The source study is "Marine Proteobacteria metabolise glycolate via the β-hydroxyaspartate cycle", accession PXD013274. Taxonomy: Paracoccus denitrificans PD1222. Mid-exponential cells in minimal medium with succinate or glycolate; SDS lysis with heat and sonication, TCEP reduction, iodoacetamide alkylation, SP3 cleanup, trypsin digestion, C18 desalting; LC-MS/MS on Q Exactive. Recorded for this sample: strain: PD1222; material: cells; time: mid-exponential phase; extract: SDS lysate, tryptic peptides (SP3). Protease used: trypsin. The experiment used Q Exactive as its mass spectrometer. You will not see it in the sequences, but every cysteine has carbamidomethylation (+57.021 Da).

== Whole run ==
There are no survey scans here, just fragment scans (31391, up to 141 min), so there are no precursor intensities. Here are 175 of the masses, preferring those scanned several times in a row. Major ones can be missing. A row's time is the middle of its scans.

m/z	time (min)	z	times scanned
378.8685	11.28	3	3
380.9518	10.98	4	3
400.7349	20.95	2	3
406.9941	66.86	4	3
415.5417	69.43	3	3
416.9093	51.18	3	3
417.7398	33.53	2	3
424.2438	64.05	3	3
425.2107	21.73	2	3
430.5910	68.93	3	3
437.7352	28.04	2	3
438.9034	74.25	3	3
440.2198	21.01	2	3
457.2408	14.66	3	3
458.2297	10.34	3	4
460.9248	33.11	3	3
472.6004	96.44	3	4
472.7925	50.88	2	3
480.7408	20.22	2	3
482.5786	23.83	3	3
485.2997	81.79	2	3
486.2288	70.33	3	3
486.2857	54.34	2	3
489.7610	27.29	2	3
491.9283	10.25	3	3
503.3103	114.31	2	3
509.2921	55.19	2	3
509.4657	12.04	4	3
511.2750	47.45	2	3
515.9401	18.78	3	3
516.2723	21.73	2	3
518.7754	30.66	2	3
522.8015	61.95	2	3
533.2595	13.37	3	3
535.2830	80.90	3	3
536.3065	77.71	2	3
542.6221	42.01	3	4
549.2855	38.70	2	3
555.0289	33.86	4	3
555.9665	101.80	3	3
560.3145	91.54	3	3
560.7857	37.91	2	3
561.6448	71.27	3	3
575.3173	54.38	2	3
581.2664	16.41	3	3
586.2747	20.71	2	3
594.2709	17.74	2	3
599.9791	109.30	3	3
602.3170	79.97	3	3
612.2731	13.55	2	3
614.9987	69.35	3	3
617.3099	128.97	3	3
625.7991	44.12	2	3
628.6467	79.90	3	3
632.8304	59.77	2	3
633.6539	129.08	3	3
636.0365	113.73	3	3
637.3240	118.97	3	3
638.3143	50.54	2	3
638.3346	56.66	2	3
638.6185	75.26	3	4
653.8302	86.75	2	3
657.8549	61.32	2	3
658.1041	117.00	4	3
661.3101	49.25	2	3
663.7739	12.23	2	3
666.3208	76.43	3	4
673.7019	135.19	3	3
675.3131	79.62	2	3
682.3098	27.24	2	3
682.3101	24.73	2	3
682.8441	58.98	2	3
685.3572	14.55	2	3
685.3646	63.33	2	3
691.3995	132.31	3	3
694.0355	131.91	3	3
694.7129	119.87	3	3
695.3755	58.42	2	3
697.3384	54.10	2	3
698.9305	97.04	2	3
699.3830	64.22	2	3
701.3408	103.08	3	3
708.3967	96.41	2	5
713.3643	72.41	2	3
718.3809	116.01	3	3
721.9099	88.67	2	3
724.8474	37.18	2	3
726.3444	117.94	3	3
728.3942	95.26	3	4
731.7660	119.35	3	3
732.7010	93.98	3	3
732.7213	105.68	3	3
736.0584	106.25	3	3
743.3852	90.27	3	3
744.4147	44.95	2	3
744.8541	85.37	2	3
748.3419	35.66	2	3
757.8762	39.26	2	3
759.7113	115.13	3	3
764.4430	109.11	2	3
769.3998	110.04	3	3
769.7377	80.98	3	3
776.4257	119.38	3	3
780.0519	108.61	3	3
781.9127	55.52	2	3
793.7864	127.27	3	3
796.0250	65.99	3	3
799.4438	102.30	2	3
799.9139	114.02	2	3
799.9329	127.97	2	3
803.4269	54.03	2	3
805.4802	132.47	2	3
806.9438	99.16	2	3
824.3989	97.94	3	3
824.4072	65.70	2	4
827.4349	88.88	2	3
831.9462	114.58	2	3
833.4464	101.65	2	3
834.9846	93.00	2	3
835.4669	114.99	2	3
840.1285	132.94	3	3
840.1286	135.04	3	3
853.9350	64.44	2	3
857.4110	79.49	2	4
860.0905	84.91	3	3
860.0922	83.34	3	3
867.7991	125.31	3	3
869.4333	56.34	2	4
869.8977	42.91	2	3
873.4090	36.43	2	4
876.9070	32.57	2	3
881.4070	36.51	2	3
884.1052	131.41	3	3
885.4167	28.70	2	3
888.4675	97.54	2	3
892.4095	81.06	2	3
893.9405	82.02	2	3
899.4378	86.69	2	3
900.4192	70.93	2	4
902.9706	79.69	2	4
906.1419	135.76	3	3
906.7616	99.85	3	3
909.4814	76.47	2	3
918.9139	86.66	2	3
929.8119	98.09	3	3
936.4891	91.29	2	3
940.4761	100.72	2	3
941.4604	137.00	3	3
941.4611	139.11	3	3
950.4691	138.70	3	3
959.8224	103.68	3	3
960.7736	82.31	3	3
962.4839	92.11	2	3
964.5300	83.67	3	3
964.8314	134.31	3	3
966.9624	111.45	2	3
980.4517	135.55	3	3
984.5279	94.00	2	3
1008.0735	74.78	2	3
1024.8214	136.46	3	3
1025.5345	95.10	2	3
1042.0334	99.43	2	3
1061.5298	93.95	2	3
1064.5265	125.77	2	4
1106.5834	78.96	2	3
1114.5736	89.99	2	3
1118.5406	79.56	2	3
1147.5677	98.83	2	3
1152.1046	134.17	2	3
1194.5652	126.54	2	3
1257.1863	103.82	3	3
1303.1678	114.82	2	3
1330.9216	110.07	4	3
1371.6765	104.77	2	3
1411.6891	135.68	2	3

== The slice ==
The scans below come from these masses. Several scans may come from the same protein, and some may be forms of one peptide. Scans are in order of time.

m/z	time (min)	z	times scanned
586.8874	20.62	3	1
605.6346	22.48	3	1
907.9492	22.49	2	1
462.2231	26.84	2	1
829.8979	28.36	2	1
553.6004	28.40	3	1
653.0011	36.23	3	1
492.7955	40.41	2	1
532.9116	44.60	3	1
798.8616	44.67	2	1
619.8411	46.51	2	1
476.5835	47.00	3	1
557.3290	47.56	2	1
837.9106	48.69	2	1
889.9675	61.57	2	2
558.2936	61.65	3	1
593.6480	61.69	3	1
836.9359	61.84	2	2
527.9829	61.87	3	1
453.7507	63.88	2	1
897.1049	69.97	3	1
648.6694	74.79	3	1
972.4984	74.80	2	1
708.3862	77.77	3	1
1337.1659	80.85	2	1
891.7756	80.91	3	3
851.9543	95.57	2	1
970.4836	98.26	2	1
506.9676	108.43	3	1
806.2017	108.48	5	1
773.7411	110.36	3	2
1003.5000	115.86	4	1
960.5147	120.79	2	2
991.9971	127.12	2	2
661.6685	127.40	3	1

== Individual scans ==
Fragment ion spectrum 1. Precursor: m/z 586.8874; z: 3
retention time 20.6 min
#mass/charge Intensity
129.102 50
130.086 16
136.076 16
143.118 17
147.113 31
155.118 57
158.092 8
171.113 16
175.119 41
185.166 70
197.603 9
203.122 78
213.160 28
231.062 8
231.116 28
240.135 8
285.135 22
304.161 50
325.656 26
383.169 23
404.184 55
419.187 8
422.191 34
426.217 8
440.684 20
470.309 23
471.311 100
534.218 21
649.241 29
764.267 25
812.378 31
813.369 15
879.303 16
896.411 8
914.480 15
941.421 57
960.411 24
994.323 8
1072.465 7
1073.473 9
First choice: HFHLDDDDDDDDER, secure, 99%
Protein: ATP-dependent Clp protease proteolytic subunit (clpP, A1AXZ0)
Fragment annotation: 175.119 = y1, 304.161 = y2, 419.187 = y3, 534.218 = y4, 649.241 = y5, 764.267 = y6, 879.303 = y7, 994.323 = y8, 285.135 = b2, 422.191 = b3, 325.656 = b5 2+, 383.169 = b6 2+, 440.684 = b7 2+, 158.092 = y1-NH3, 404.184 = b3-H2O

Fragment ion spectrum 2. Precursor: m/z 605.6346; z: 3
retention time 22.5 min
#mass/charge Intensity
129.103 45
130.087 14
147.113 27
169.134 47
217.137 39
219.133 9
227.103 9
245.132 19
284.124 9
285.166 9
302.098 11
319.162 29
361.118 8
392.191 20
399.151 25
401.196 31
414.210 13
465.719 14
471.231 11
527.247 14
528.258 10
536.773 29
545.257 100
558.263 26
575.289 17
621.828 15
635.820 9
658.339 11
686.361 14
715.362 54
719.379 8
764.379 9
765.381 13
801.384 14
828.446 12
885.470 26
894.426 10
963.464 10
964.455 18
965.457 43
First choice: RQEGSKDEGLGLPEGDK, secure, 99%
Protein: ATP-dependent Clp protease proteolytic subunit (clpP, A1AXZ0)
Fragment annotation: 147.113 = y1, 319.162 = y3, 545.257 = y5, 658.339 = y6, 715.362 = y7, 828.446 = y8, 885.470 = y9, 285.166 = b2, 414.210 = b3, 471.231 = b4, 558.263 = b5, 686.361 = b6, 801.384 = b7, 401.196 = b7 2+, 465.719 = b8 2+, 635.820 = b12 2+, 129.103 = y1-H2O, 130.087 = y1-NH3, 527.247 = y5-H2O, 392.191 = b7-H2O 2+, 227.103 = PE internal, 284.124 = PEG internal, 302.098 = DEG internal, 399.151 = PEGD internal

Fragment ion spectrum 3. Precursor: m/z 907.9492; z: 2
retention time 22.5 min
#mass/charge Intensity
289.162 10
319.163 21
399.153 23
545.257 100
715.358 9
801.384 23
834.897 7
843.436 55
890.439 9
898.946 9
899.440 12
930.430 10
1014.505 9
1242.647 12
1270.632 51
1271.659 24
The same neutral mass as scan 2, at another charge and at about the same time. The peaks in common include that scan's b7, y3, y5 and y7.
First choice: RQEGSKDEGLGLPEGDK, probable, 90%
Protein: ATP-dependent Clp protease proteolytic subunit (clpP, A1AXZ0)
Fragment annotation: 319.163 = y3, 545.257 = y5, 715.358 = y7, 1014.505 = y10, 801.384 = b7, 930.430 = b8, 1270.632 = b12, 834.897 = b16 2+, 1242.647 = a12, 898.946 = precursor-H2O 2+, 899.440 = precursor-NH3 2+, 399.153 = PEGD internal

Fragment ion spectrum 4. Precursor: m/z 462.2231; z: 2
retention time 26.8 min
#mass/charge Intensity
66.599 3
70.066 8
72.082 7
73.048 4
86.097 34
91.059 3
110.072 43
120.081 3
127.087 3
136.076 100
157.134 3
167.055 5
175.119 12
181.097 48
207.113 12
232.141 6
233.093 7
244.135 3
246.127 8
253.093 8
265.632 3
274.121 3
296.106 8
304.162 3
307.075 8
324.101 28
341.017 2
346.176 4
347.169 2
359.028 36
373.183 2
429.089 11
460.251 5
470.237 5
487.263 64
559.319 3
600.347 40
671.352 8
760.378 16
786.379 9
First choice: YCLPNTR, secure, 99%
Protein: ATP-dependent Clp protease proteolytic subunit (clpP, A1AXZ0)
Fragment annotation: 175.119 = y1, 487.263 = y4, 244.135 = y4 2+, 600.347 = y5, 760.378 = y6, 324.101 = b2, 373.183 = y3-NH3, 470.237 = y4-NH3, 296.106 = a2, 246.127 = CL-CO internal, 274.121 = CL internal, 70.066 = imm(P), 86.097 = imm(L/I), 136.076 = imm(Y)

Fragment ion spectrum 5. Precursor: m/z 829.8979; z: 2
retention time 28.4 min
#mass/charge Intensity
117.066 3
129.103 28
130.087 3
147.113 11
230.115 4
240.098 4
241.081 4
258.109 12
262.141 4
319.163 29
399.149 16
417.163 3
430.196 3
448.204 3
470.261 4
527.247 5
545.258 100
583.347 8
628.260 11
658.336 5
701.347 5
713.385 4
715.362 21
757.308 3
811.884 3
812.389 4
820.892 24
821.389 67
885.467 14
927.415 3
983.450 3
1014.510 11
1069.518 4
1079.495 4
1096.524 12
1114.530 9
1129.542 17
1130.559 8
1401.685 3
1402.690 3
Relative to scan 2, the neutral mass is about 156.10 Da lighter. Recurring here: that scan's y1, y3, y5, y6, y7 and y9. Shifted by that mass: scan 2's b3 to 258.109 (b2 here).
First choice: QEGSKDEGLGLPEGDK, secure, 99%
Protein: ATP-dependent Clp protease proteolytic subunit (clpP, A1AXZ0)
Fragment annotation: 147.113 = y1, 262.141 = y2, 319.163 = y3, 448.204 = y4, 545.258 = y5, 658.336 = y6, 715.362 = y7, 885.467 = y9, 1014.510 = y10, 1129.542 = y11, 1401.685 = y14, 701.347 = y14 2+, 258.109 = b2, 1114.530 = b11, 129.103 = y1-H2O, 130.087 = y1-NH3, 430.196 = y4-H2O, 527.247 = y5-H2O, 240.098 = b2-H2O, 241.081 = b2-NH3, 628.260 = b6-NH3, 757.308 = b7-NH3, 927.415 = b9-NH3, 983.450 = b10-H2O, 1096.524 = b11-H2O, 230.115 = a2, 820.892 = precursor-H2O 2+, 821.389 = precursor-NH3 2+, 399.149 = PEGD internal, 1402.690 = y14 isotope

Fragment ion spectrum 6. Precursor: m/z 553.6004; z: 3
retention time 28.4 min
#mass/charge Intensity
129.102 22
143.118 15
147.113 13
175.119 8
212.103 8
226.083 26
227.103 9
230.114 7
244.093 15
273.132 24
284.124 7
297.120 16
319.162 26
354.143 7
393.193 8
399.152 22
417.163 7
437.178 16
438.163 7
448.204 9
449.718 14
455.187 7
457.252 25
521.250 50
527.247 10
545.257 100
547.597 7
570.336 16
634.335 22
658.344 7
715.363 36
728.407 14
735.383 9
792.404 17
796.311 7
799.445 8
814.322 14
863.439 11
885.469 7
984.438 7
The same neutral mass as scan 5, at another charge and at about the same time. Recurring here: scan 5's y1, y3, y4, y5, y6, y7 and y9.
First choice: QEGSKDEGLGLPEGDK, probable, 90%
Protein: ATP-dependent Clp protease proteolytic subunit (clpP, A1AXZ0)
Fragment annotation: 147.113 = y1, 319.162 = y3, 448.204 = y4, 545.257 = y5, 273.132 = y5 2+, 658.344 = y6, 715.363 = y7, 885.469 = y9, 129.102 = y1-H2O, 527.247 = y5-H2O, 297.120 = b3-H2O, 814.322 = b8-NH3, 230.114 = a2, 547.597 = precursor-H2O 3+, 227.103 = PE internal, 284.124 = PEG internal, 399.152 = PEGD internal
Likely also present: ENAGTLGAAM[+15.9949]R, charge 2, m/z 553.77; its peaks: 175.119 = y1, 244.093 = b2, 393.193 = y3, 521.250 = y5, 634.335 = y6, 735.383 = y7, 792.404 = y8, 863.439 = y9

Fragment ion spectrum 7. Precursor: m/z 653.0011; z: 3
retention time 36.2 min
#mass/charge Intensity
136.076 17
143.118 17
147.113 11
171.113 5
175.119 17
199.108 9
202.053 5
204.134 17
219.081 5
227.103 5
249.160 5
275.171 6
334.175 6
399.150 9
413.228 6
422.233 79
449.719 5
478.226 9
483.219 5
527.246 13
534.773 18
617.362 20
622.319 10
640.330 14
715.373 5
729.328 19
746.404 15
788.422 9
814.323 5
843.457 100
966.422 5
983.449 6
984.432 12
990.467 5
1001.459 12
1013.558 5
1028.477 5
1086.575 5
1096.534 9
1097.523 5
Compared with scan 5, the neutral mass is about 298.20 Da heavier. Shared peaks include scan 5's y1. Shifted by that mass: scan 5's y3 to 617.362 (y6 here), y4 to 746.404 (y7 here), y5 to 843.457 (y8 here), y7 to 1013.558 (y10 here).
First choice: QEGSKDEGLGLPEGDKIGK, probable, 90%
Protein: ATP-dependent Clp protease proteolytic subunit (clpP, A1AXZ0)
Fragment annotation: 147.113 = y1, 204.134 = y2, 617.362 = y6, 746.404 = y7, 843.457 = y8, 422.233 = y8 2+, 1013.558 = y10, 1001.459 = b10, 413.228 = y8-H2O 2+, 814.323 = b8-NH3, 983.449 = b10-H2O, 984.432 = b10-NH3, 1096.534 = b11-H2O, 143.118 = GL-CO internal, 171.113 = GL internal, 199.108 = PE-CO internal, 227.103 = PE internal, 399.150 = PEGD internal, 527.246 = PEGDK internal, 640.330 = PEGDKI internal

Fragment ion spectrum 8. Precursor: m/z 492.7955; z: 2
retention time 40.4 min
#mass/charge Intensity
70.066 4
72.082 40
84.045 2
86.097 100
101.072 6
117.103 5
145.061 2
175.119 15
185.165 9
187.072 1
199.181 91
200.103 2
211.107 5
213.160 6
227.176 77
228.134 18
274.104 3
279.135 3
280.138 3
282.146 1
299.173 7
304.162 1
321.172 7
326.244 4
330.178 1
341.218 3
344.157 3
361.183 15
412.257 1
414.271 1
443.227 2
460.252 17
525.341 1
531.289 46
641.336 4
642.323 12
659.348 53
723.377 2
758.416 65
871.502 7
First choice: LLVQAVGER, secure, 99%
Protein: Cobalamin biosynthesis protein CobW (Pden_2531, A1B524)
Fragment annotation: 175.119 = y1, 304.162 = y2, 361.183 = y3, 460.252 = y4, 531.289 = y5, 659.348 = y6, 330.178 = y6 2+, 758.416 = y7, 871.502 = y8, 227.176 = b2, 326.244 = b3, 525.341 = b5, 344.157 = y3-NH3, 443.227 = y4-NH3, 641.336 = y6-H2O, 642.323 = y6-NH3, 321.172 = y6-H2O 2+, 199.181 = a2, 185.165 = LV-CO internal, 187.072 = GE internal, 200.103 = QA internal, 213.160 = LV internal, 228.134 = VQ internal, 299.173 = VQA internal, 341.218 = LVQ internal, 412.257 = LVQA internal, 72.082 = imm(V), 84.045 = imm(E-H2O), 86.097 = imm(L/I), 101.072 = imm(Q)

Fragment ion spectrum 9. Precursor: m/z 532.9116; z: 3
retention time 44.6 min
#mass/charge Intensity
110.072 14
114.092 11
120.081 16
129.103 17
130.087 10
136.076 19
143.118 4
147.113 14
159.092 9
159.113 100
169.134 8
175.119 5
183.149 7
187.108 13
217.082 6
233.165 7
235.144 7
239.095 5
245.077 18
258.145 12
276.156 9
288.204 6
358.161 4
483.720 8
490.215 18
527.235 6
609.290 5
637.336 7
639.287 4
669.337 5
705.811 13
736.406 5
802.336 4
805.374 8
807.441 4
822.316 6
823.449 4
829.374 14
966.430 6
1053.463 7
First choice: SVDELSHGYFGEEK, secure, 99%
Protein: Isocitrate lyase (Pden_1363, A1B1S0)
Fragment annotation: 147.113 = y1, 276.156 = y2, 609.290 = y5, 829.374 = y7, 966.430 = y8, 483.720 = y8 2+, 1053.463 = y9, 527.235 = y9 2+, 705.811 = y12 2+, 187.108 = b2, 129.103 = y1-H2O, 130.087 = y1-NH3, 258.145 = y2-H2O, 159.113 = a2, 217.082 = DE-CO internal, 245.077 = DE internal, 358.161 = DEL internal, 110.072 = imm(H), 120.081 = imm(F), 136.076 = imm(Y)

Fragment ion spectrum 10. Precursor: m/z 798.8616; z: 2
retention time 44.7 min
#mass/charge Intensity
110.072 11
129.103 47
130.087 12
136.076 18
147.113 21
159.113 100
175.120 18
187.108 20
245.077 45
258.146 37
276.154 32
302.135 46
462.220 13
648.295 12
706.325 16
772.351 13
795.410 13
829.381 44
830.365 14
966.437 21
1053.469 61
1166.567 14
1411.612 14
Same neutral mass as scan 9, in a different charge state and at about the same time. Shared peaks include scan 9's b2, y1, y2, y7, y8 and y9.
First choice: SVDELSHGYFGEEK, secure, 99%
Protein: Isocitrate lyase (Pden_1363, A1B1S0)
Fragment annotation: 147.113 = y1, 276.154 = y2, 462.220 = y4, 772.351 = y6, 829.381 = y7, 966.437 = y8, 1053.469 = y9, 1166.567 = y10, 648.295 = y11 2+, 187.108 = b2, 302.135 = b3, 129.103 = y1-H2O, 130.087 = y1-NH3, 258.146 = y2-H2O, 159.113 = a2, 245.077 = DE internal, 110.072 = imm(H), 136.076 = imm(Y)

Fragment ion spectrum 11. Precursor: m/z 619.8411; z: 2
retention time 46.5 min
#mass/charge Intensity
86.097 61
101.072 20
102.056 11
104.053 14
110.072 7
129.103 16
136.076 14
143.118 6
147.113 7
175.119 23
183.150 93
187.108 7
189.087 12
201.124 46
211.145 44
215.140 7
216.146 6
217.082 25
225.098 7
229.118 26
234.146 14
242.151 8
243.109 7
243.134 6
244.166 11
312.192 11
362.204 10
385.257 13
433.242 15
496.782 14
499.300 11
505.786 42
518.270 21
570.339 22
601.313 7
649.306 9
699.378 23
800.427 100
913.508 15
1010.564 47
First choice: VEPITEANPIR, secure, 99%
Protein: Isocitrate lyase (Pden_1363, A1B1S0)
Fragment annotation: 175.119 = y1, 385.257 = y3, 499.300 = y4, 570.339 = y5, 699.378 = y6, 800.427 = y7, 913.508 = y8, 1010.564 = y9, 505.786 = y9 2+, 229.118 = b2, 496.782 = y9-H2O 2+, 201.124 = a2, 183.150 = PI-CO internal, 211.145 = PI internal, 215.140 = IT internal, 312.192 = PIT internal, 86.097 = imm(L/I), 102.056 = imm(E)

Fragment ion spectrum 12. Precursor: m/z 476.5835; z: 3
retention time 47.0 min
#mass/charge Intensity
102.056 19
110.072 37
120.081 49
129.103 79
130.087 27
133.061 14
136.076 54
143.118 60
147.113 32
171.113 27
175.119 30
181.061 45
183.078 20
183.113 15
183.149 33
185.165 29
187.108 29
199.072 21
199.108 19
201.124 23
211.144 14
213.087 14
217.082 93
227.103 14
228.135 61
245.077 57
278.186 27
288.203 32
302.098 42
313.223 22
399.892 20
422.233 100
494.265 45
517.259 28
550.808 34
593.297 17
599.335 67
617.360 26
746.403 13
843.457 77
Against scan 7, this peptide measures about 529.25 Da lighter. Shared peaks include scan 7's y1, y6, y7, y8 and y8 2+.
First choice: DEGLGLPEGDKIGK, probable, 90%
Protein: ATP-dependent Clp protease proteolytic subunit (clpP, A1AXZ0)
Fragment annotation: 147.113 = y1, 617.360 = y6, 746.403 = y7, 843.457 = y8, 422.233 = y8 2+, 245.077 = b2, 302.098 = b3, 129.103 = y1-H2O, 130.087 = y1-NH3, 187.108 = y2-NH3, 217.082 = a2, 228.135 = GLG internal, 102.056 = imm(E)

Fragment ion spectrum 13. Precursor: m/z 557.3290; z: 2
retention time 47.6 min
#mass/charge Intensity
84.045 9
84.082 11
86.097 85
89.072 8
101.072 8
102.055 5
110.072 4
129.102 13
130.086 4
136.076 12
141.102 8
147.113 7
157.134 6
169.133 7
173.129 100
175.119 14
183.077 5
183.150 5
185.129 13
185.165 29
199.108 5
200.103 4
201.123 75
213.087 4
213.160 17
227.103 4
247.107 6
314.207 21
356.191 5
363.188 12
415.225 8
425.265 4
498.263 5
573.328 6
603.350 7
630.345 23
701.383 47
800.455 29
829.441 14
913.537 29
First choice: TVIVAGPITDK, secure, 99%
Protein: ATP-dependent Clp protease proteolytic subunit (clpP, A1AXZ0)
Fragment annotation: 147.113 = y1, 363.188 = y3, 573.328 = y5, 630.345 = y6, 701.383 = y7, 800.455 = y8, 913.537 = y9, 201.123 = b2, 314.207 = b3, 129.102 = y1-H2O, 130.086 = y1-NH3, 173.129 = a2, 185.165 = VI-CO internal, 213.160 = VI internal, 84.082 = imm(K-NH3), 86.097 = imm(L/I)

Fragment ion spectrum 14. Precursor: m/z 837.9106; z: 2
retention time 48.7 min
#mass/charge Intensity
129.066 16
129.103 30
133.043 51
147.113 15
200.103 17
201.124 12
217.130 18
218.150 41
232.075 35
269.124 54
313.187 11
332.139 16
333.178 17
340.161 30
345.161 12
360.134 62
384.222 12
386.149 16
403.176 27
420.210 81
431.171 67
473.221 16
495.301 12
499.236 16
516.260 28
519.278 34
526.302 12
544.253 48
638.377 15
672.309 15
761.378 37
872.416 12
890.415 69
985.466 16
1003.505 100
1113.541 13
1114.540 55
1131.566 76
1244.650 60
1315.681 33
First choice: AGACALQIENQVSDAK, secure, 99%
Protein: Isocitrate lyase (Pden_1363, A1B1S0)
Fragment annotation: 147.113 = y1, 218.150 = y2, 333.178 = y3, 420.210 = y4, 519.278 = y5, 761.378 = y7, 890.415 = y8, 1003.505 = y9, 1131.566 = y10, 1244.650 = y11, 1315.681 = y12, 129.066 = b2, 200.103 = b3, 360.134 = b4, 431.171 = b5, 544.253 = b6, 672.309 = b7, 129.103 = y1-H2O, 201.124 = y2-NH3, 872.416 = y8-H2O, 1114.540 = y10-NH3, 332.139 = a4, 403.176 = a5, 516.260 = a6, 232.075 = AC internal, 313.187 = ALQ internal, 345.161 = CAL internal, 473.221 = CALQ internal, 133.043 = imm(C(cam))

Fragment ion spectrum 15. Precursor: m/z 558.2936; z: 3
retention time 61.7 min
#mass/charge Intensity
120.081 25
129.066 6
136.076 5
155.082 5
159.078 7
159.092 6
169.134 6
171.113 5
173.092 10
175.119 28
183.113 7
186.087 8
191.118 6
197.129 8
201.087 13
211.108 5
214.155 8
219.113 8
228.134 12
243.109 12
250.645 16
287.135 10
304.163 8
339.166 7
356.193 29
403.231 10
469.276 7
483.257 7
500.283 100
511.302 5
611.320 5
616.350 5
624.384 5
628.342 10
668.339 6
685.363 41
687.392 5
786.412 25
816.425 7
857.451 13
First choice: LNQIFAEATGQPVER, secure, 99%
Protein: ATP-dependent Clp protease proteolytic subunit (clpP, A1AXZ0)
Fragment annotation: 175.119 = y1, 304.163 = y2, 403.231 = y3, 500.283 = y4, 250.645 = y4 2+, 628.342 = y5, 685.363 = y6, 786.412 = y7, 857.451 = y8, 228.134 = b2, 356.193 = b3, 469.276 = b4, 616.350 = b5, 816.425 = b7, 287.135 = y2-NH3, 483.257 = y4-NH3, 611.320 = y5-NH3, 668.339 = y6-NH3, 211.108 = b2-NH3, 339.166 = b3-NH3, 155.082 = AT-H2O internal, 159.078 = TG internal, 169.134 = PV-CO internal, 173.092 = AT internal, 186.087 = GQ internal, 191.118 = FA-CO internal, 197.129 = PV internal, 201.087 = AE internal, 219.113 = FA internal, 243.109 = NQ internal, 120.081 = imm(F)

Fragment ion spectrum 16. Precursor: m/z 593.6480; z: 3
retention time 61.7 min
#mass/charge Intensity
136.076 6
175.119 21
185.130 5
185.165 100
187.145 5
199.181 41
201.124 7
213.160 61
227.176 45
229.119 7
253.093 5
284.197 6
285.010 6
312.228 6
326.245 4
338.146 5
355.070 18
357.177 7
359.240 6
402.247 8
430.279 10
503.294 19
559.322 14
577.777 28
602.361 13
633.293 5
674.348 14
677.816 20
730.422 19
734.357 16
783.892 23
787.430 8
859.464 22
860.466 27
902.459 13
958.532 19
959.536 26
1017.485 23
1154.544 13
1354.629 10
First choice: LVVIAEHDDIDEAAIR, secure, 99%
Protein: Cobalamin biosynthesis protein CobW (Pden_2531, A1B524)
Fragment annotation: 175.119 = y1, 359.240 = y3, 430.279 = y4, 559.322 = y5, 674.348 = y6, 787.430 = y7, 902.459 = y8, 1017.485 = y9, 1154.544 = y10, 577.777 = y10 2+, 1354.629 = y12, 677.816 = y12 2+, 734.357 = y13 2+, 783.892 = y14 2+, 213.160 = b2, 312.228 = b3, 633.293 = y11-H2O 2+, 859.464 = b8-H2O, 185.165 = a2, 185.130 = IA internal, 201.124 = DI-CO internal, 229.119 = DI internal, 253.093 = HD internal, 284.197 = VIA internal, 338.146 = AEH internal
Likely also present: LLVEQVTGAVR, charge 2, m/z 592.85; its peaks: 227.176 = b2, 326.245 = b3, 402.247 = y4, 503.294 = y5, 602.361 = y6, 730.422 = y7, 958.532 = y9

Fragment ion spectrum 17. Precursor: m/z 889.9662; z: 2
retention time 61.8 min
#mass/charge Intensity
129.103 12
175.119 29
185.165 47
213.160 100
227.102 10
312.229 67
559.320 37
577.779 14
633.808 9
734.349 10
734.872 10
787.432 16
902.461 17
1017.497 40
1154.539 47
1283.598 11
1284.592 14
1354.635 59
Same neutral mass as scan 16, in a different charge state and at about the same time. Shared peaks include that scan's y5, y7, y8, y9, y10, y10 2+, y12 and y13 2+.
First choice: LVVIAEHDDIDEAAIR, secure, 99%
Protein: Cobalamin biosynthesis protein CobW (Pden_2531, A1B524)
Fragment annotation: 175.119 = y1, 559.320 = y5, 787.432 = y7, 902.461 = y8, 1017.497 = y9, 1154.539 = y10, 577.779 = y10 2+, 1283.598 = y11, 1354.635 = y12, 734.349 = y13 2+, 213.160 = b2, 312.229 = b3, 185.165 = a2, 1284.592 = y11 isotope

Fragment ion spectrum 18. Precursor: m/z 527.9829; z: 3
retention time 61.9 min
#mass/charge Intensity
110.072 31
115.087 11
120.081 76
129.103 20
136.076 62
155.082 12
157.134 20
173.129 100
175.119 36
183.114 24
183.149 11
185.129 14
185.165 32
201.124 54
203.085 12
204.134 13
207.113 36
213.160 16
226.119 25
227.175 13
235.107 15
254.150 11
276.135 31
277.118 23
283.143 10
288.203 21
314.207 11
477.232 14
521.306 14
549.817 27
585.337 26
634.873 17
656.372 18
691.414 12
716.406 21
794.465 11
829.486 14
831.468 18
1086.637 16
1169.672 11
Compared with scan 13, the neutral mass is about 468.28 Da heavier. Shared peaks include that scan's b2 and b3. Moved by the same mass: that scan's y3 to 831.468 (y7 here), y7 to 1169.672 (y11 here).
First choice: TVIVAGPITDKLAQR, secure, 99%
Protein: ATP-dependent Clp protease proteolytic subunit (clpP, A1AXZ0)
Fragment annotation: 175.119 = y1, 831.468 = y7, 521.306 = y9 2+, 549.817 = y10 2+, 1169.672 = y11, 585.337 = y11 2+, 634.873 = y12 2+, 691.414 = y13 2+, 201.124 = b2, 314.207 = b3, 183.114 = b2-H2O, 173.129 = a2, 226.119 = AGP internal

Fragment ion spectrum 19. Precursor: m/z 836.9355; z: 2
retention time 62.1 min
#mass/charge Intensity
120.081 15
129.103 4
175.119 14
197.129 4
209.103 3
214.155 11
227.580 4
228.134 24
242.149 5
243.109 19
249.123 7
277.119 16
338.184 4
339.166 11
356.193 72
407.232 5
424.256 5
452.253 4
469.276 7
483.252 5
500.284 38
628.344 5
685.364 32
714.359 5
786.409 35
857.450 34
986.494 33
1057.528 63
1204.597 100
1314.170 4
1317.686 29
The same neutral mass as scan 15, at another charge and at about the same time. Shared peaks include that scan's b3, b4, y1, y4, y5, y6, y7 and y8.
First choice: LNQIFAEATGQPVER, secure, 99%
Protein: ATP-dependent Clp protease proteolytic subunit (clpP, A1AXZ0)
Fragment annotation: 175.119 = y1, 500.284 = y4, 628.344 = y5, 685.364 = y6, 786.409 = y7, 857.450 = y8, 986.494 = y9, 1057.528 = y10, 1204.597 = y11, 1317.686 = y12, 228.134 = b2, 356.193 = b3, 469.276 = b4, 483.252 = y4-NH3, 338.184 = b3-H2O, 339.166 = b3-NH3, 452.253 = b4-NH3, 197.129 = PV internal, 214.155 = QI-CO internal, 242.149 = QI internal, 243.109 = NQ internal, 120.081 = imm(F)

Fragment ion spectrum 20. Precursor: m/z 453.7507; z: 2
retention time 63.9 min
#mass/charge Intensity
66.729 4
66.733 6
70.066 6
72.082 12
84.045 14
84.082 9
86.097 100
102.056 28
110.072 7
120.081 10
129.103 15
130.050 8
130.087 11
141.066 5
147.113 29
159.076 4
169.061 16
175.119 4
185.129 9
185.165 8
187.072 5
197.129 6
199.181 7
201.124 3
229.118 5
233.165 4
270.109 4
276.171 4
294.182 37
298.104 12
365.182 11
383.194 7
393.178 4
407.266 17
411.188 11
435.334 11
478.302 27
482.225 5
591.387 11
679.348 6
First choice: EGELALFK, secure, 99%
Protein: Isocitrate lyase (Pden_1363, A1B1S0)
Fragment annotation: 147.113 = y1, 294.182 = y2, 407.266 = y3, 478.302 = y4, 591.387 = y5, 187.072 = b2, 129.103 = y1-H2O, 130.087 = y1-NH3, 276.171 = y2-H2O, 169.061 = b2-H2O, 298.104 = b3-H2O, 411.188 = b4-H2O, 482.225 = b5-H2O, 102.056 = a1, 159.076 = a2, 185.129 = LA internal, 84.045 = imm(E-H2O), 84.082 = imm(K-NH3), 86.097 = imm(L/I), 120.081 = imm(F)

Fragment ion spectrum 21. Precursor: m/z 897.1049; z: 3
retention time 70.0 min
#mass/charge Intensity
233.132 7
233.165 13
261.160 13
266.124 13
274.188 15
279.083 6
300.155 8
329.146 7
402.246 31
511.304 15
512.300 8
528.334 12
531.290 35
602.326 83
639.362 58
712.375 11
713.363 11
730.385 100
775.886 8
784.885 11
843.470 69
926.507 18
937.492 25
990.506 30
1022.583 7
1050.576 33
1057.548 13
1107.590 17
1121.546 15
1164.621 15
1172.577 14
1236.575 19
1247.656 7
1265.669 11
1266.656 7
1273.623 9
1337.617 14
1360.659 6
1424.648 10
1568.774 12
First choice: FLIHQPSGGIGGTSTDMM[+15.9949]IQAEQVR, probable, 95%
Protein: ATP-dependent Clp protease proteolytic subunit (clpP, A1AXZ0)
Fragment annotation: 274.188 = y2, 402.246 = y3, 531.290 = y4, 602.326 = y5, 730.385 = y6, 843.470 = y7, 990.506 = y8, 1121.546 = y9, 1236.575 = y10, 1337.617 = y11, 1424.648 = y12, 261.160 = b2, 511.304 = b4, 639.362 = b5, 937.492 = b9, 1050.576 = b10, 1107.590 = b11, 1164.621 = b12, 1265.669 = b13, 1568.774 = b16, 784.885 = b16 2+, 712.375 = y6-H2O, 713.363 = y6-NH3, 926.507 = y8-CH4SO, 1057.548 = y9-CH4SO, 1172.577 = y10-CH4SO, 1273.623 = y11-CH4SO, 1360.659 = y12-CH4SO, 1247.656 = b13-H2O, 775.886 = b16-H2O 2+, 233.165 = a2, 1022.583 = a10, 266.124 = HQ internal, 279.083 = MM[+15.9949] internal, 329.146 = QAE internal

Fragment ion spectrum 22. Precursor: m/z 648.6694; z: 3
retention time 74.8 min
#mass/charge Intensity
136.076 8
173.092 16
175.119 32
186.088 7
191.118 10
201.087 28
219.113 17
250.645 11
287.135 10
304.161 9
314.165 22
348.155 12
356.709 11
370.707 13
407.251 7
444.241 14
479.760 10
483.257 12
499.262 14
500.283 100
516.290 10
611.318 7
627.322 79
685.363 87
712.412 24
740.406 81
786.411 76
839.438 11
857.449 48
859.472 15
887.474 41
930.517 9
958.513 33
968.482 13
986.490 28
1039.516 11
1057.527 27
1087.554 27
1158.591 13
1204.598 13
Relative to scan 15, the neutral mass is about 271.13 Da heavier. Shared peaks include that scan's y1, y2, y4, y4 2+, y6, y7 and y8. Shifted by that mass: scan 15's b2 to 499.262 (b4 here), b3 to 627.322 (b5 here), b4 to 740.406 (b6 here), b5 to 887.474 (b7 here), b7 to 1087.554 (b9 here).
First choice: DRLNQIFAEATGQPVER, secure, 99%
Protein: ATP-dependent Clp protease proteolytic subunit (clpP, A1AXZ0)
Fragment annotation: 175.119 = y1, 304.161 = y2, 500.283 = y4, 250.645 = y4 2+, 685.363 = y6, 786.411 = y7, 857.449 = y8, 986.490 = y9, 1057.527 = y10, 1204.598 = y11, 499.262 = b4, 627.322 = b5, 314.165 = b5 2+, 740.406 = b6, 370.707 = b6 2+, 887.474 = b7, 444.241 = b7 2+, 958.513 = b8, 479.760 = b8 2+, 1087.554 = b9, 1158.591 = b10, 287.135 = y2-NH3, 483.257 = y4-NH3, 611.318 = y5-NH3, 839.438 = y8-H2O, 968.482 = y9-H2O, 1039.516 = y10-H2O, 712.412 = a6, 930.517 = a8, 173.092 = AT internal, 186.088 = GQ internal, 191.118 = FA-CO internal, 201.087 = AE internal, 219.113 = FA internal, 348.155 = FAE internal

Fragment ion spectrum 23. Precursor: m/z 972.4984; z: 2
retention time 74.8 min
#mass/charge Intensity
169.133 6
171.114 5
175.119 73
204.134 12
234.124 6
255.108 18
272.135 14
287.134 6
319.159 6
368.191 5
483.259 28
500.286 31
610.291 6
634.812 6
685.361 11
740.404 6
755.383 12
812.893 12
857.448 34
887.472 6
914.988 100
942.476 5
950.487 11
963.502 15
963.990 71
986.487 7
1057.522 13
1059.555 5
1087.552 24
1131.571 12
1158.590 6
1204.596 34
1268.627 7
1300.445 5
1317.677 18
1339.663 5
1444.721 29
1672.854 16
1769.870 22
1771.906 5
Same neutral mass as scan 22, at another charge and at about the same time. Recurring here: scan 22's b10, y1, y4, y6, y8, y9, y10 and y11.
First choice: DRLNQIFAEATGQPVER, secure, 99%
Protein: ATP-dependent Clp protease proteolytic subunit (clpP, A1AXZ0)
Fragment annotation: 175.119 = y1, 500.286 = y4, 685.361 = y6, 857.448 = y8, 986.487 = y9, 1057.522 = y10, 1204.596 = y11, 1317.677 = y12, 1672.854 = y15, 914.988 = y16 2+, 272.135 = b2, 740.404 = b6, 887.472 = b7, 1087.552 = b9, 1158.590 = b10, 1444.721 = b13, 1769.870 = b16, 287.134 = y2-NH3, 483.259 = y4-NH3, 255.108 = b2-NH3, 368.191 = b3-NH3, 610.291 = b5-NH3, 1059.555 = a9, 963.502 = precursor-H2O 2+, 963.990 = precursor-NH3 2+

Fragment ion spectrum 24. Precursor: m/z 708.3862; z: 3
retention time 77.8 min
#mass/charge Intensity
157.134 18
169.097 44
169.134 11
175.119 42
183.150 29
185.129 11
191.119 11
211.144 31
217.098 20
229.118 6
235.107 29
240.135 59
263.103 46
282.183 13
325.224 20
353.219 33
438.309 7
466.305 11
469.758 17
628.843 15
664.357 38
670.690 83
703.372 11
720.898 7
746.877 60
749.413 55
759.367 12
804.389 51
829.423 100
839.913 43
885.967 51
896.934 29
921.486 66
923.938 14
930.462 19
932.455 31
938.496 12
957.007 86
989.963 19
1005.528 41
First choice: IPAALCGIAGLRPSVGAGGTER, secure, 99%
Protein: Amidase (Pden_3059, A1B6J6)
Fragment annotation: 175.119 = y1, 930.462 = y10, 628.843 = y13 2+, 664.357 = y14 2+, 720.898 = y15 2+, 749.413 = y16 2+, 829.423 = y17 2+, 885.967 = y18 2+, 921.486 = y19 2+, 957.007 = y20 2+, 1005.528 = y21 2+, 670.690 = y21 3+, 211.144 = b2, 282.183 = b3, 353.219 = b4, 466.305 = b5, 183.150 = a2, 325.224 = a4, 438.309 = a5, 157.134 = AL-CO internal, 169.097 = PA internal, 185.129 = AL internal, 240.135 = PAA internal

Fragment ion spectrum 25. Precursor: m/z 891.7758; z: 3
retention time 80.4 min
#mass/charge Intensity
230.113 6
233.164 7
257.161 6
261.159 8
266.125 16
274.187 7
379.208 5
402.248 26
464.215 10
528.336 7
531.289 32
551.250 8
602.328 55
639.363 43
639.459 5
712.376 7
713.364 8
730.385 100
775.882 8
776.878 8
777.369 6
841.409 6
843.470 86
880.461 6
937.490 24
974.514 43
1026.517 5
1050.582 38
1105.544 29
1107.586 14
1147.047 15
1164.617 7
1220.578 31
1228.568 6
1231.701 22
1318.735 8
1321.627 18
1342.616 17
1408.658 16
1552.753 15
Compared with scan 21, this peptide measures about 15.99 Da lighter. Shared peaks include scan 21's b11, b12, y2, y3, y4, y5, y6 and y7. Moved by the same mass: scan 21's y8 to 974.514, y9 to 1105.544, y10 to 1220.578, y11 to 1321.627, y12 to 1408.658.
First choice: FLIHQPSGGIGGTSTDMMIQAEQVR, secure, 99%
Protein: ATP-dependent Clp protease proteolytic subunit (clpP, A1AXZ0)
Fragment annotation: 274.187 = y2, 402.248 = y3, 531.289 = y4, 602.328 = y5, 730.385 = y6, 843.470 = y7, 974.514 = y8, 1105.544 = y9, 1220.578 = y10, 1321.627 = y11, 1408.658 = y12, 261.159 = b2, 639.363 = b5, 880.461 = b8, 937.490 = b9, 1050.582 = b10, 1107.586 = b11, 1164.617 = b12, 257.161 = y2-NH3, 712.376 = y6-H2O, 713.364 = y6-NH3, 775.882 = b16-H2O 2+, 841.409 = b17-H2O 2+, 233.164 = a2, 266.125 = HQ internal, 379.208 = IHQ internal
Likely also present: GDKYSPSQISAFILQK, charge 2, m/z 891.47; its peaks: 464.215 = b4, 551.250 = b5, 1231.701 = y11, 1318.735 = y12

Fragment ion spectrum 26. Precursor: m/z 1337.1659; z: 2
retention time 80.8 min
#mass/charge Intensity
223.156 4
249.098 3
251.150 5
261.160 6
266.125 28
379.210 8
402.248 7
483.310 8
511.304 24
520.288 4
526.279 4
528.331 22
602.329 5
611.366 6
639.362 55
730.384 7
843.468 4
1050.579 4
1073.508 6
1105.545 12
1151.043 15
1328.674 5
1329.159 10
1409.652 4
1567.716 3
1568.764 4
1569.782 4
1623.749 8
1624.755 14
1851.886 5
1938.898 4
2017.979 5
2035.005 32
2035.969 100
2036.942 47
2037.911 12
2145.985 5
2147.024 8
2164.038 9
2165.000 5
The same neutral mass as scan 25, at another charge and at about the same time. The peaks in common include scan 25's b2, b5, b10, y3, y5, y6, y7 and y9.
First choice: FLIHQPSGGIGGTSTDMMIQAEQVR, probable, 90%
Protein: ATP-dependent Clp protease proteolytic subunit (clpP, A1AXZ0)
Fragment annotation: 402.248 = y3, 602.329 = y5, 730.384 = y6, 843.468 = y7, 1105.545 = y9, 1623.749 = y15, 261.160 = b2, 511.304 = b4, 639.362 = b5, 1050.579 = b10, 1568.764 = b16, 2145.985 = y21-NH3, 1073.508 = y21-NH3 2+, 483.310 = a4, 611.366 = a5, 379.210 = IHQ internal, 1624.755 = y15 isotope

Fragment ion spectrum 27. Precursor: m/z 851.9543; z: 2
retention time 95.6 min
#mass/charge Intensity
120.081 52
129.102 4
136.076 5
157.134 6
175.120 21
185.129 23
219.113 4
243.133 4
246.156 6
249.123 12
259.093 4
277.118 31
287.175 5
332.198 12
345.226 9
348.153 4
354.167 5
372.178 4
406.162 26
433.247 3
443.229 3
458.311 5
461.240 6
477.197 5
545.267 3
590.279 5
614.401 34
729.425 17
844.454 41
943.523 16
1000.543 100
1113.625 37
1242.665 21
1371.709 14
First choice: LAFEELGVDDGVIVAR, secure, 99%
Protein: Isocitrate lyase (Pden_1363, A1B1S0)
Fragment annotation: 175.120 = y1, 246.156 = y2, 345.226 = y3, 458.311 = y4, 614.401 = y6, 729.425 = y7, 844.454 = y8, 943.523 = y9, 1000.543 = y10, 1113.625 = y11, 1242.665 = y12, 1371.709 = y13, 185.129 = b2, 332.198 = b3, 461.240 = b4, 590.279 = b5, 443.229 = b4-H2O, 157.134 = a2, 433.247 = a4, 219.113 = AF internal, 243.133 = EL internal, 249.123 = FE-CO internal, 259.093 = EE internal, 277.118 = FE internal, 348.153 = AFE internal, 354.167 = EEL-H2O internal, 372.178 = EEL internal, 406.162 = FEE internal, 477.197 = AFEE internal, 120.081 = imm(F)

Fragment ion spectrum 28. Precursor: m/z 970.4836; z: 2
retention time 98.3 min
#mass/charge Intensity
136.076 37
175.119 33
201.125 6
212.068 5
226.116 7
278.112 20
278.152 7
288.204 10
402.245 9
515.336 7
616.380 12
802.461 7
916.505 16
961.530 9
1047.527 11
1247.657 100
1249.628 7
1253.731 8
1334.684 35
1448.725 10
First choice: LTYNNSPSFNWTLNLR, secure, 99%
Protein: Isocitrate lyase (Pden_1363, A1B1S0)
Fragment annotation: 175.119 = y1, 288.204 = y2, 402.245 = y3, 515.336 = y4, 616.380 = y5, 802.461 = y6, 916.505 = y7, 1247.657 = y10, 1334.684 = y11, 1448.725 = y12, 278.112 = YN internal, 136.076 = imm(Y)

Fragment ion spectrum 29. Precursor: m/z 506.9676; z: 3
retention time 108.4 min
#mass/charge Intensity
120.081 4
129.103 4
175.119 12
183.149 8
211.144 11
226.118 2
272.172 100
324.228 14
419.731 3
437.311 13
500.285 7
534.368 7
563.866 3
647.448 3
First choice: LPILPLTDGVIDPR, secure, 99%
Protein: Cobalamin biosynthesis protein CobW (Pden_2531, A1B524)
Fragment annotation: 175.119 = y1, 272.172 = y2, 500.285 = y4, 211.144 = b2, 324.228 = b3, 437.311 = b4, 534.368 = b5, 647.448 = b6, 183.149 = a2

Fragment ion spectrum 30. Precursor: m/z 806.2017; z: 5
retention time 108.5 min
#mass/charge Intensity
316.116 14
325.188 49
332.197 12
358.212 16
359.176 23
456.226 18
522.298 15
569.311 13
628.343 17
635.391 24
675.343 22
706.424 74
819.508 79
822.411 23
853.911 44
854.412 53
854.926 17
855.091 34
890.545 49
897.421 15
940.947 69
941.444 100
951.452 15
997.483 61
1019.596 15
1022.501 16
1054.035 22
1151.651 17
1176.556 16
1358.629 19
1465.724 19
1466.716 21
First choice: TVAHLLALAEDSDEPINMLISSPGGHVESGDM[+15.9949]IHDVIK, probable, 90%
Protein: ATP-dependent Clp protease proteolytic subunit (clpP, A1AXZ0)
Fragment annotation: 853.911 = y16 2+, 897.421 = y17 2+, 940.947 = y18 2+, 997.483 = y19 2+, 1054.035 = y20 2+, 1176.556 = y22 2+, 822.411 = y23 3+, 522.298 = b5, 635.391 = b6, 706.424 = b7, 819.508 = b8, 890.545 = b9, 1019.596 = b10, 1465.724 = b14, 316.116 = AED internal, 325.188 = PIN internal, 359.176 = INM internal, 456.226 = PINM internal, 569.311 = PINML internal, 854.412 = y16 2+ isotope, 941.444 = y18 2+ isotope, 1466.716 = b14 isotope

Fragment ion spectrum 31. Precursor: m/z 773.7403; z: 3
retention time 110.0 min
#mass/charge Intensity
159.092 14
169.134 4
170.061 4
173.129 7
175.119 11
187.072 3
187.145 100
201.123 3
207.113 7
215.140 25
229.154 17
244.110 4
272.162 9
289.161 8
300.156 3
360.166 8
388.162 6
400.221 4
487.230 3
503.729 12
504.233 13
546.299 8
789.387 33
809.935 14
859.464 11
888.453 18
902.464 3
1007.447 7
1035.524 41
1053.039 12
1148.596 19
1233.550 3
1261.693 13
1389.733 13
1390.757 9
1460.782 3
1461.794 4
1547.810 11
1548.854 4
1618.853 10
First choice: TIGSGWVASAGALIFVGADKENR, secure, 99%
Protein: ATP-dependent Clp protease proteolytic subunit (clpP, A1AXZ0)
Fragment annotation: 175.119 = y1, 289.161 = y2, 546.299 = y4, 789.387 = y7, 888.453 = y8, 1035.524 = y9, 1148.596 = y10, 1261.693 = y11, 1389.733 = y13, 1460.782 = y14, 1547.810 = y15, 1618.853 = y16, 809.935 = y16 2+, 859.464 = y17 2+, 1053.039 = y21 2+, 215.140 = b2, 272.162 = b3, 187.145 = a2, 187.072 = AD internal, 244.110 = GW internal, 388.162 = GSGW internal, 159.092 = imm(W), 1461.794 = y14 isotope

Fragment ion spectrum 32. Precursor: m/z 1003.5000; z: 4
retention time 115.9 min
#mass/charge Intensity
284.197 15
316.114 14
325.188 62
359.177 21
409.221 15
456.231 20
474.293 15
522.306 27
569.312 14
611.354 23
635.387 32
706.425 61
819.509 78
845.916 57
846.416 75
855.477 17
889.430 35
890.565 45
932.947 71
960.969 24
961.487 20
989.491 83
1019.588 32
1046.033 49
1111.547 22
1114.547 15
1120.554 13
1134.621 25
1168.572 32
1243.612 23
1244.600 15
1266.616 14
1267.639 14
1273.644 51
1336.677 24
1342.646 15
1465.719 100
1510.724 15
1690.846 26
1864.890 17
Against scan 30, the neutral mass is about 16.00 Da lighter. The peaks in common include scan 30's b5, b6, b7, b8, b10 and b14. Moved by the same mass, divided by the ion's charge: that scan's y16 2+ to 845.916, y17 2+ to 889.430, y18 2+ to 932.947, y19 2+ to 989.491, y20 2+ to 1046.033.
First choice: TVAHLLALAEDSDEPINMLISSPGGHVESGDMIHDVIK, secure, 99%
Protein: ATP-dependent Clp protease proteolytic subunit (clpP, A1AXZ0)
Fragment annotation: 474.293 = y4, 611.354 = y5, 855.477 = y7, 1114.547 = y10, 1243.612 = y11, 845.916 = y16 2+, 889.430 = y17 2+, 1864.890 = y18, 932.947 = y18 2+, 989.491 = y19 2+, 1046.033 = y20 2+, 1111.547 = y21 2+, 1168.572 = y22 2+, 1273.644 = y24 2+, 409.221 = b4, 522.306 = b5, 635.387 = b6, 706.425 = b7, 819.509 = b8, 1019.588 = b10, 1134.621 = b11, 1336.677 = b13, 1465.719 = b14, 960.969 = b18 2+, 316.114 = AED internal, 325.188 = PIN internal, 359.177 = INM internal, 456.231 = PINM internal, 569.312 = PINML internal, 846.416 = y16 2+ isotope

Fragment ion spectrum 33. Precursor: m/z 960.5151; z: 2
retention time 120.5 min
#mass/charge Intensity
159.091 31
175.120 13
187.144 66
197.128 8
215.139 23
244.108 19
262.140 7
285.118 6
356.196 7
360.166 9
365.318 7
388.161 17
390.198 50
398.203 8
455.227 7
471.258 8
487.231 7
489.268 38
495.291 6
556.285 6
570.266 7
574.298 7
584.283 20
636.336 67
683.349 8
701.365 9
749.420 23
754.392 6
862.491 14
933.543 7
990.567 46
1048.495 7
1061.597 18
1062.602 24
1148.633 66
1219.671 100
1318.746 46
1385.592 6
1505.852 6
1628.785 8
Compared with scan 31, the neutral mass is about 399.18 Da lighter. Recurring here: that scan's b2. Moved by the same mass: that scan's y7 to 390.198 (y4 here), y8 to 489.268 (y5 here), y9 to 636.336 (y6 here), y10 to 749.420 (y7 here), y13 to 990.567 (y10 here).
First choice: TIGSGWVASAGALIFVGADK, secure, 99%
Protein: ATP-dependent Clp protease proteolytic subunit (clpP, A1AXZ0)
Fragment annotation: 262.140 = y2, 390.198 = y4, 489.268 = y5, 636.336 = y6, 749.420 = y7, 933.543 = y9, 990.567 = y10, 1061.597 = y11, 1148.633 = y12, 1219.671 = y13, 1318.746 = y14, 215.139 = b2, 701.365 = b7, 471.258 = y5-H2O, 197.128 = b2-H2O, 398.203 = b5-H2O, 584.283 = b6-H2O, 683.349 = b7-H2O, 754.392 = b8-H2O, 187.144 = a2, 244.108 = GW internal, 388.161 = GSGW internal, 159.091 = imm(W), 1062.602 = y11 isotope

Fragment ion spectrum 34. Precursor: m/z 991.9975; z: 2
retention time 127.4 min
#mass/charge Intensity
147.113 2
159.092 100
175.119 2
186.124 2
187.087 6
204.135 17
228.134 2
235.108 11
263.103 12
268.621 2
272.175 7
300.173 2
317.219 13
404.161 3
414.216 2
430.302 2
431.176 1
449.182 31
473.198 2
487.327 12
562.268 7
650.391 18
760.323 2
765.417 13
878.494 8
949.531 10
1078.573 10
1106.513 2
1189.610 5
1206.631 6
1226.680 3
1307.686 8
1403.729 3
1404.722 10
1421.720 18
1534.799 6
First choice: DFWLNTQEALDYGLLGK, secure, 99%
Protein: ATP-dependent Clp protease proteolytic subunit (clpP, A1AXZ0)
Fragment annotation: 147.113 = y1, 204.135 = y2, 317.219 = y3, 430.302 = y4, 487.327 = y5, 650.391 = y6, 765.417 = y7, 878.494 = y8, 949.531 = y9, 1078.573 = y10, 1206.631 = y11, 1307.686 = y12, 1421.720 = y13, 1534.799 = y14, 263.103 = b2, 449.182 = b3, 562.268 = b4, 186.124 = y2-H2O, 1189.610 = y11-NH3, 1403.729 = y13-H2O, 1404.722 = y13-NH3, 431.176 = b3-H2O, 760.323 = b6-NH3, 235.108 = a2, 228.134 = LN internal, 272.175 = WL-CO internal, 300.173 = WL internal, 414.216 = WLN internal, 473.198 = NTQE internal, 159.092 = imm(W)

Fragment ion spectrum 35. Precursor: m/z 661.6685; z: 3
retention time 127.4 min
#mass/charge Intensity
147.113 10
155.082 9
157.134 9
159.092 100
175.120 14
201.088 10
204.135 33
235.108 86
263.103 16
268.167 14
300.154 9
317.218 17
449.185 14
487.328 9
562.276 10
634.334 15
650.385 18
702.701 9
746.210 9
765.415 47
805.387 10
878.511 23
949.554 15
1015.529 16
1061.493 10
The same neutral mass as scan 34, at another charge and at about the same time. The peaks in common include scan 34's b4, y1, y2, y3, y5, y6, y7 and y8.
First choice: DFWLNTQEALDYGLLGK, secure, 99%
Protein: ATP-dependent Clp protease proteolytic subunit (clpP, A1AXZ0)
Fragment annotation: 147.113 = y1, 204.135 = y2, 317.218 = y3, 487.328 = y5, 650.385 = y6, 765.415 = y7, 878.511 = y8, 949.554 = y9, 263.103 = b2, 449.185 = b3, 562.276 = b4, 235.108 = a2, 201.088 = EA internal, 300.154 = ALD internal, 159.092 = imm(W)

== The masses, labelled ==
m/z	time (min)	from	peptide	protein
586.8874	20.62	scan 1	HFHLDDDDDDDDER	clpP
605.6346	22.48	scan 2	RQEGSKDEGLGLPEGDK	clpP
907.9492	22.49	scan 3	RQEGSKDEGLGLPEGDK	clpP
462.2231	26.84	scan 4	YCLPNTR	clpP
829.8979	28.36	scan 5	QEGSKDEGLGLPEGDK	clpP
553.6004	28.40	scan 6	QEGSKDEGLGLPEGDK	clpP
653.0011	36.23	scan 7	QEGSKDEGLGLPEGDKIGK	clpP
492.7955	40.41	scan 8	LLVQAVGER	Cobalamin biosynthesis protein CobW (A1B524)
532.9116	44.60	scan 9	SVDELSHGYFGEEK	Isocitrate lyase (A1B1S0)
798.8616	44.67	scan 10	SVDELSHGYFGEEK	Isocitrate lyase (A1B1S0)
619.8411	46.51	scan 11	VEPITEANPIR	Isocitrate lyase (A1B1S0)
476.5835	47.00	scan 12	DEGLGLPEGDKIGK	clpP
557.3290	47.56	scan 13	TVIVAGPITDK	clpP
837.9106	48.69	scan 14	AGACALQIENQVSDAK	Isocitrate lyase (A1B1S0)
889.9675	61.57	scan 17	LVVIAEHDDIDEAAIR	Cobalamin biosynthesis protein CobW (A1B524)
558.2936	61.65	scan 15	LNQIFAEATGQPVER	clpP
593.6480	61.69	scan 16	LVVIAEHDDIDEAAIR	Cobalamin biosynthesis protein CobW (A1B524)
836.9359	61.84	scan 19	LNQIFAEATGQPVER	clpP
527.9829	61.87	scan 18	TVIVAGPITDKLAQR	clpP
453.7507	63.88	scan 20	EGELALFK	Isocitrate lyase (A1B1S0)
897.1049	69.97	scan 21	FLIHQPSGGIGGTSTDMM[+15.9949]IQAEQVR	clpP
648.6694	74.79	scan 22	DRLNQIFAEATGQPVER	clpP
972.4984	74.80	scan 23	DRLNQIFAEATGQPVER	clpP
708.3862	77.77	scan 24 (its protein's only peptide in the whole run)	IPAALCGIAGLRPSVGAGGTER	Amidase (A1B6J6) (rests on one peptide)
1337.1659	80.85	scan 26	FLIHQPSGGIGGTSTDMMIQAEQVR	clpP
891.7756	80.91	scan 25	FLIHQPSGGIGGTSTDMMIQAEQVR	clpP
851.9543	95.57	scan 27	LAFEELGVDDGVIVAR	Isocitrate lyase (A1B1S0)
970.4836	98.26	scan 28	LTYNNSPSFNWTLNLR	Isocitrate lyase (A1B1S0)
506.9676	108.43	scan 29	LPILPLTDGVIDPR	Cobalamin biosynthesis protein CobW (A1B524)
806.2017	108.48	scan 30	TVAHLLALAEDSDEPINMLISSPGGHVESGDM[+15.9949]IHDVIK	clpP
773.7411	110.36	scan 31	TIGSGWVASAGALIFVGADKENR	clpP
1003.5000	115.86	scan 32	TVAHLLALAEDSDEPINMLISSPGGHVESGDMIHDVIK	clpP
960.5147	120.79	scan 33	TIGSGWVASAGALIFVGADK	clpP
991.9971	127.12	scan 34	DFWLNTQEALDYGLLGK	clpP
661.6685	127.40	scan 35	DFWLNTQEALDYGLLGK	clpP

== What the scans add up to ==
- Scans 1, 2, 3, 4, 5, 6, 7, 12, 13, 15, 18, 19, 21, 22, 23, 25, 26, 30, 31, 32, 33, 34 and 35: 15 peptides of ATP-dependent Clp protease proteolytic subunit (clpP, A1AXZ0). These scans cover residues 4-37, 44-96, 104-158, 162-178 and 186-202 of its 211 residues.
- Scans 8, 16, 17 and 29: 3 peptides of Cobalamin biosynthesis protein CobW (Pden_2531, A1B524). These scans cover residues 209-222, 298-306 and 324-339 of its 344 residues.
- Scans 9, 10, 11, 14, 20, 27 and 28: 6 peptides of Isocitrate lyase (Pden_1363, A1B1S0). These scans cover residues 203-218, 243-258, 289-307, 377-392 and 463-476 of its 535 residues.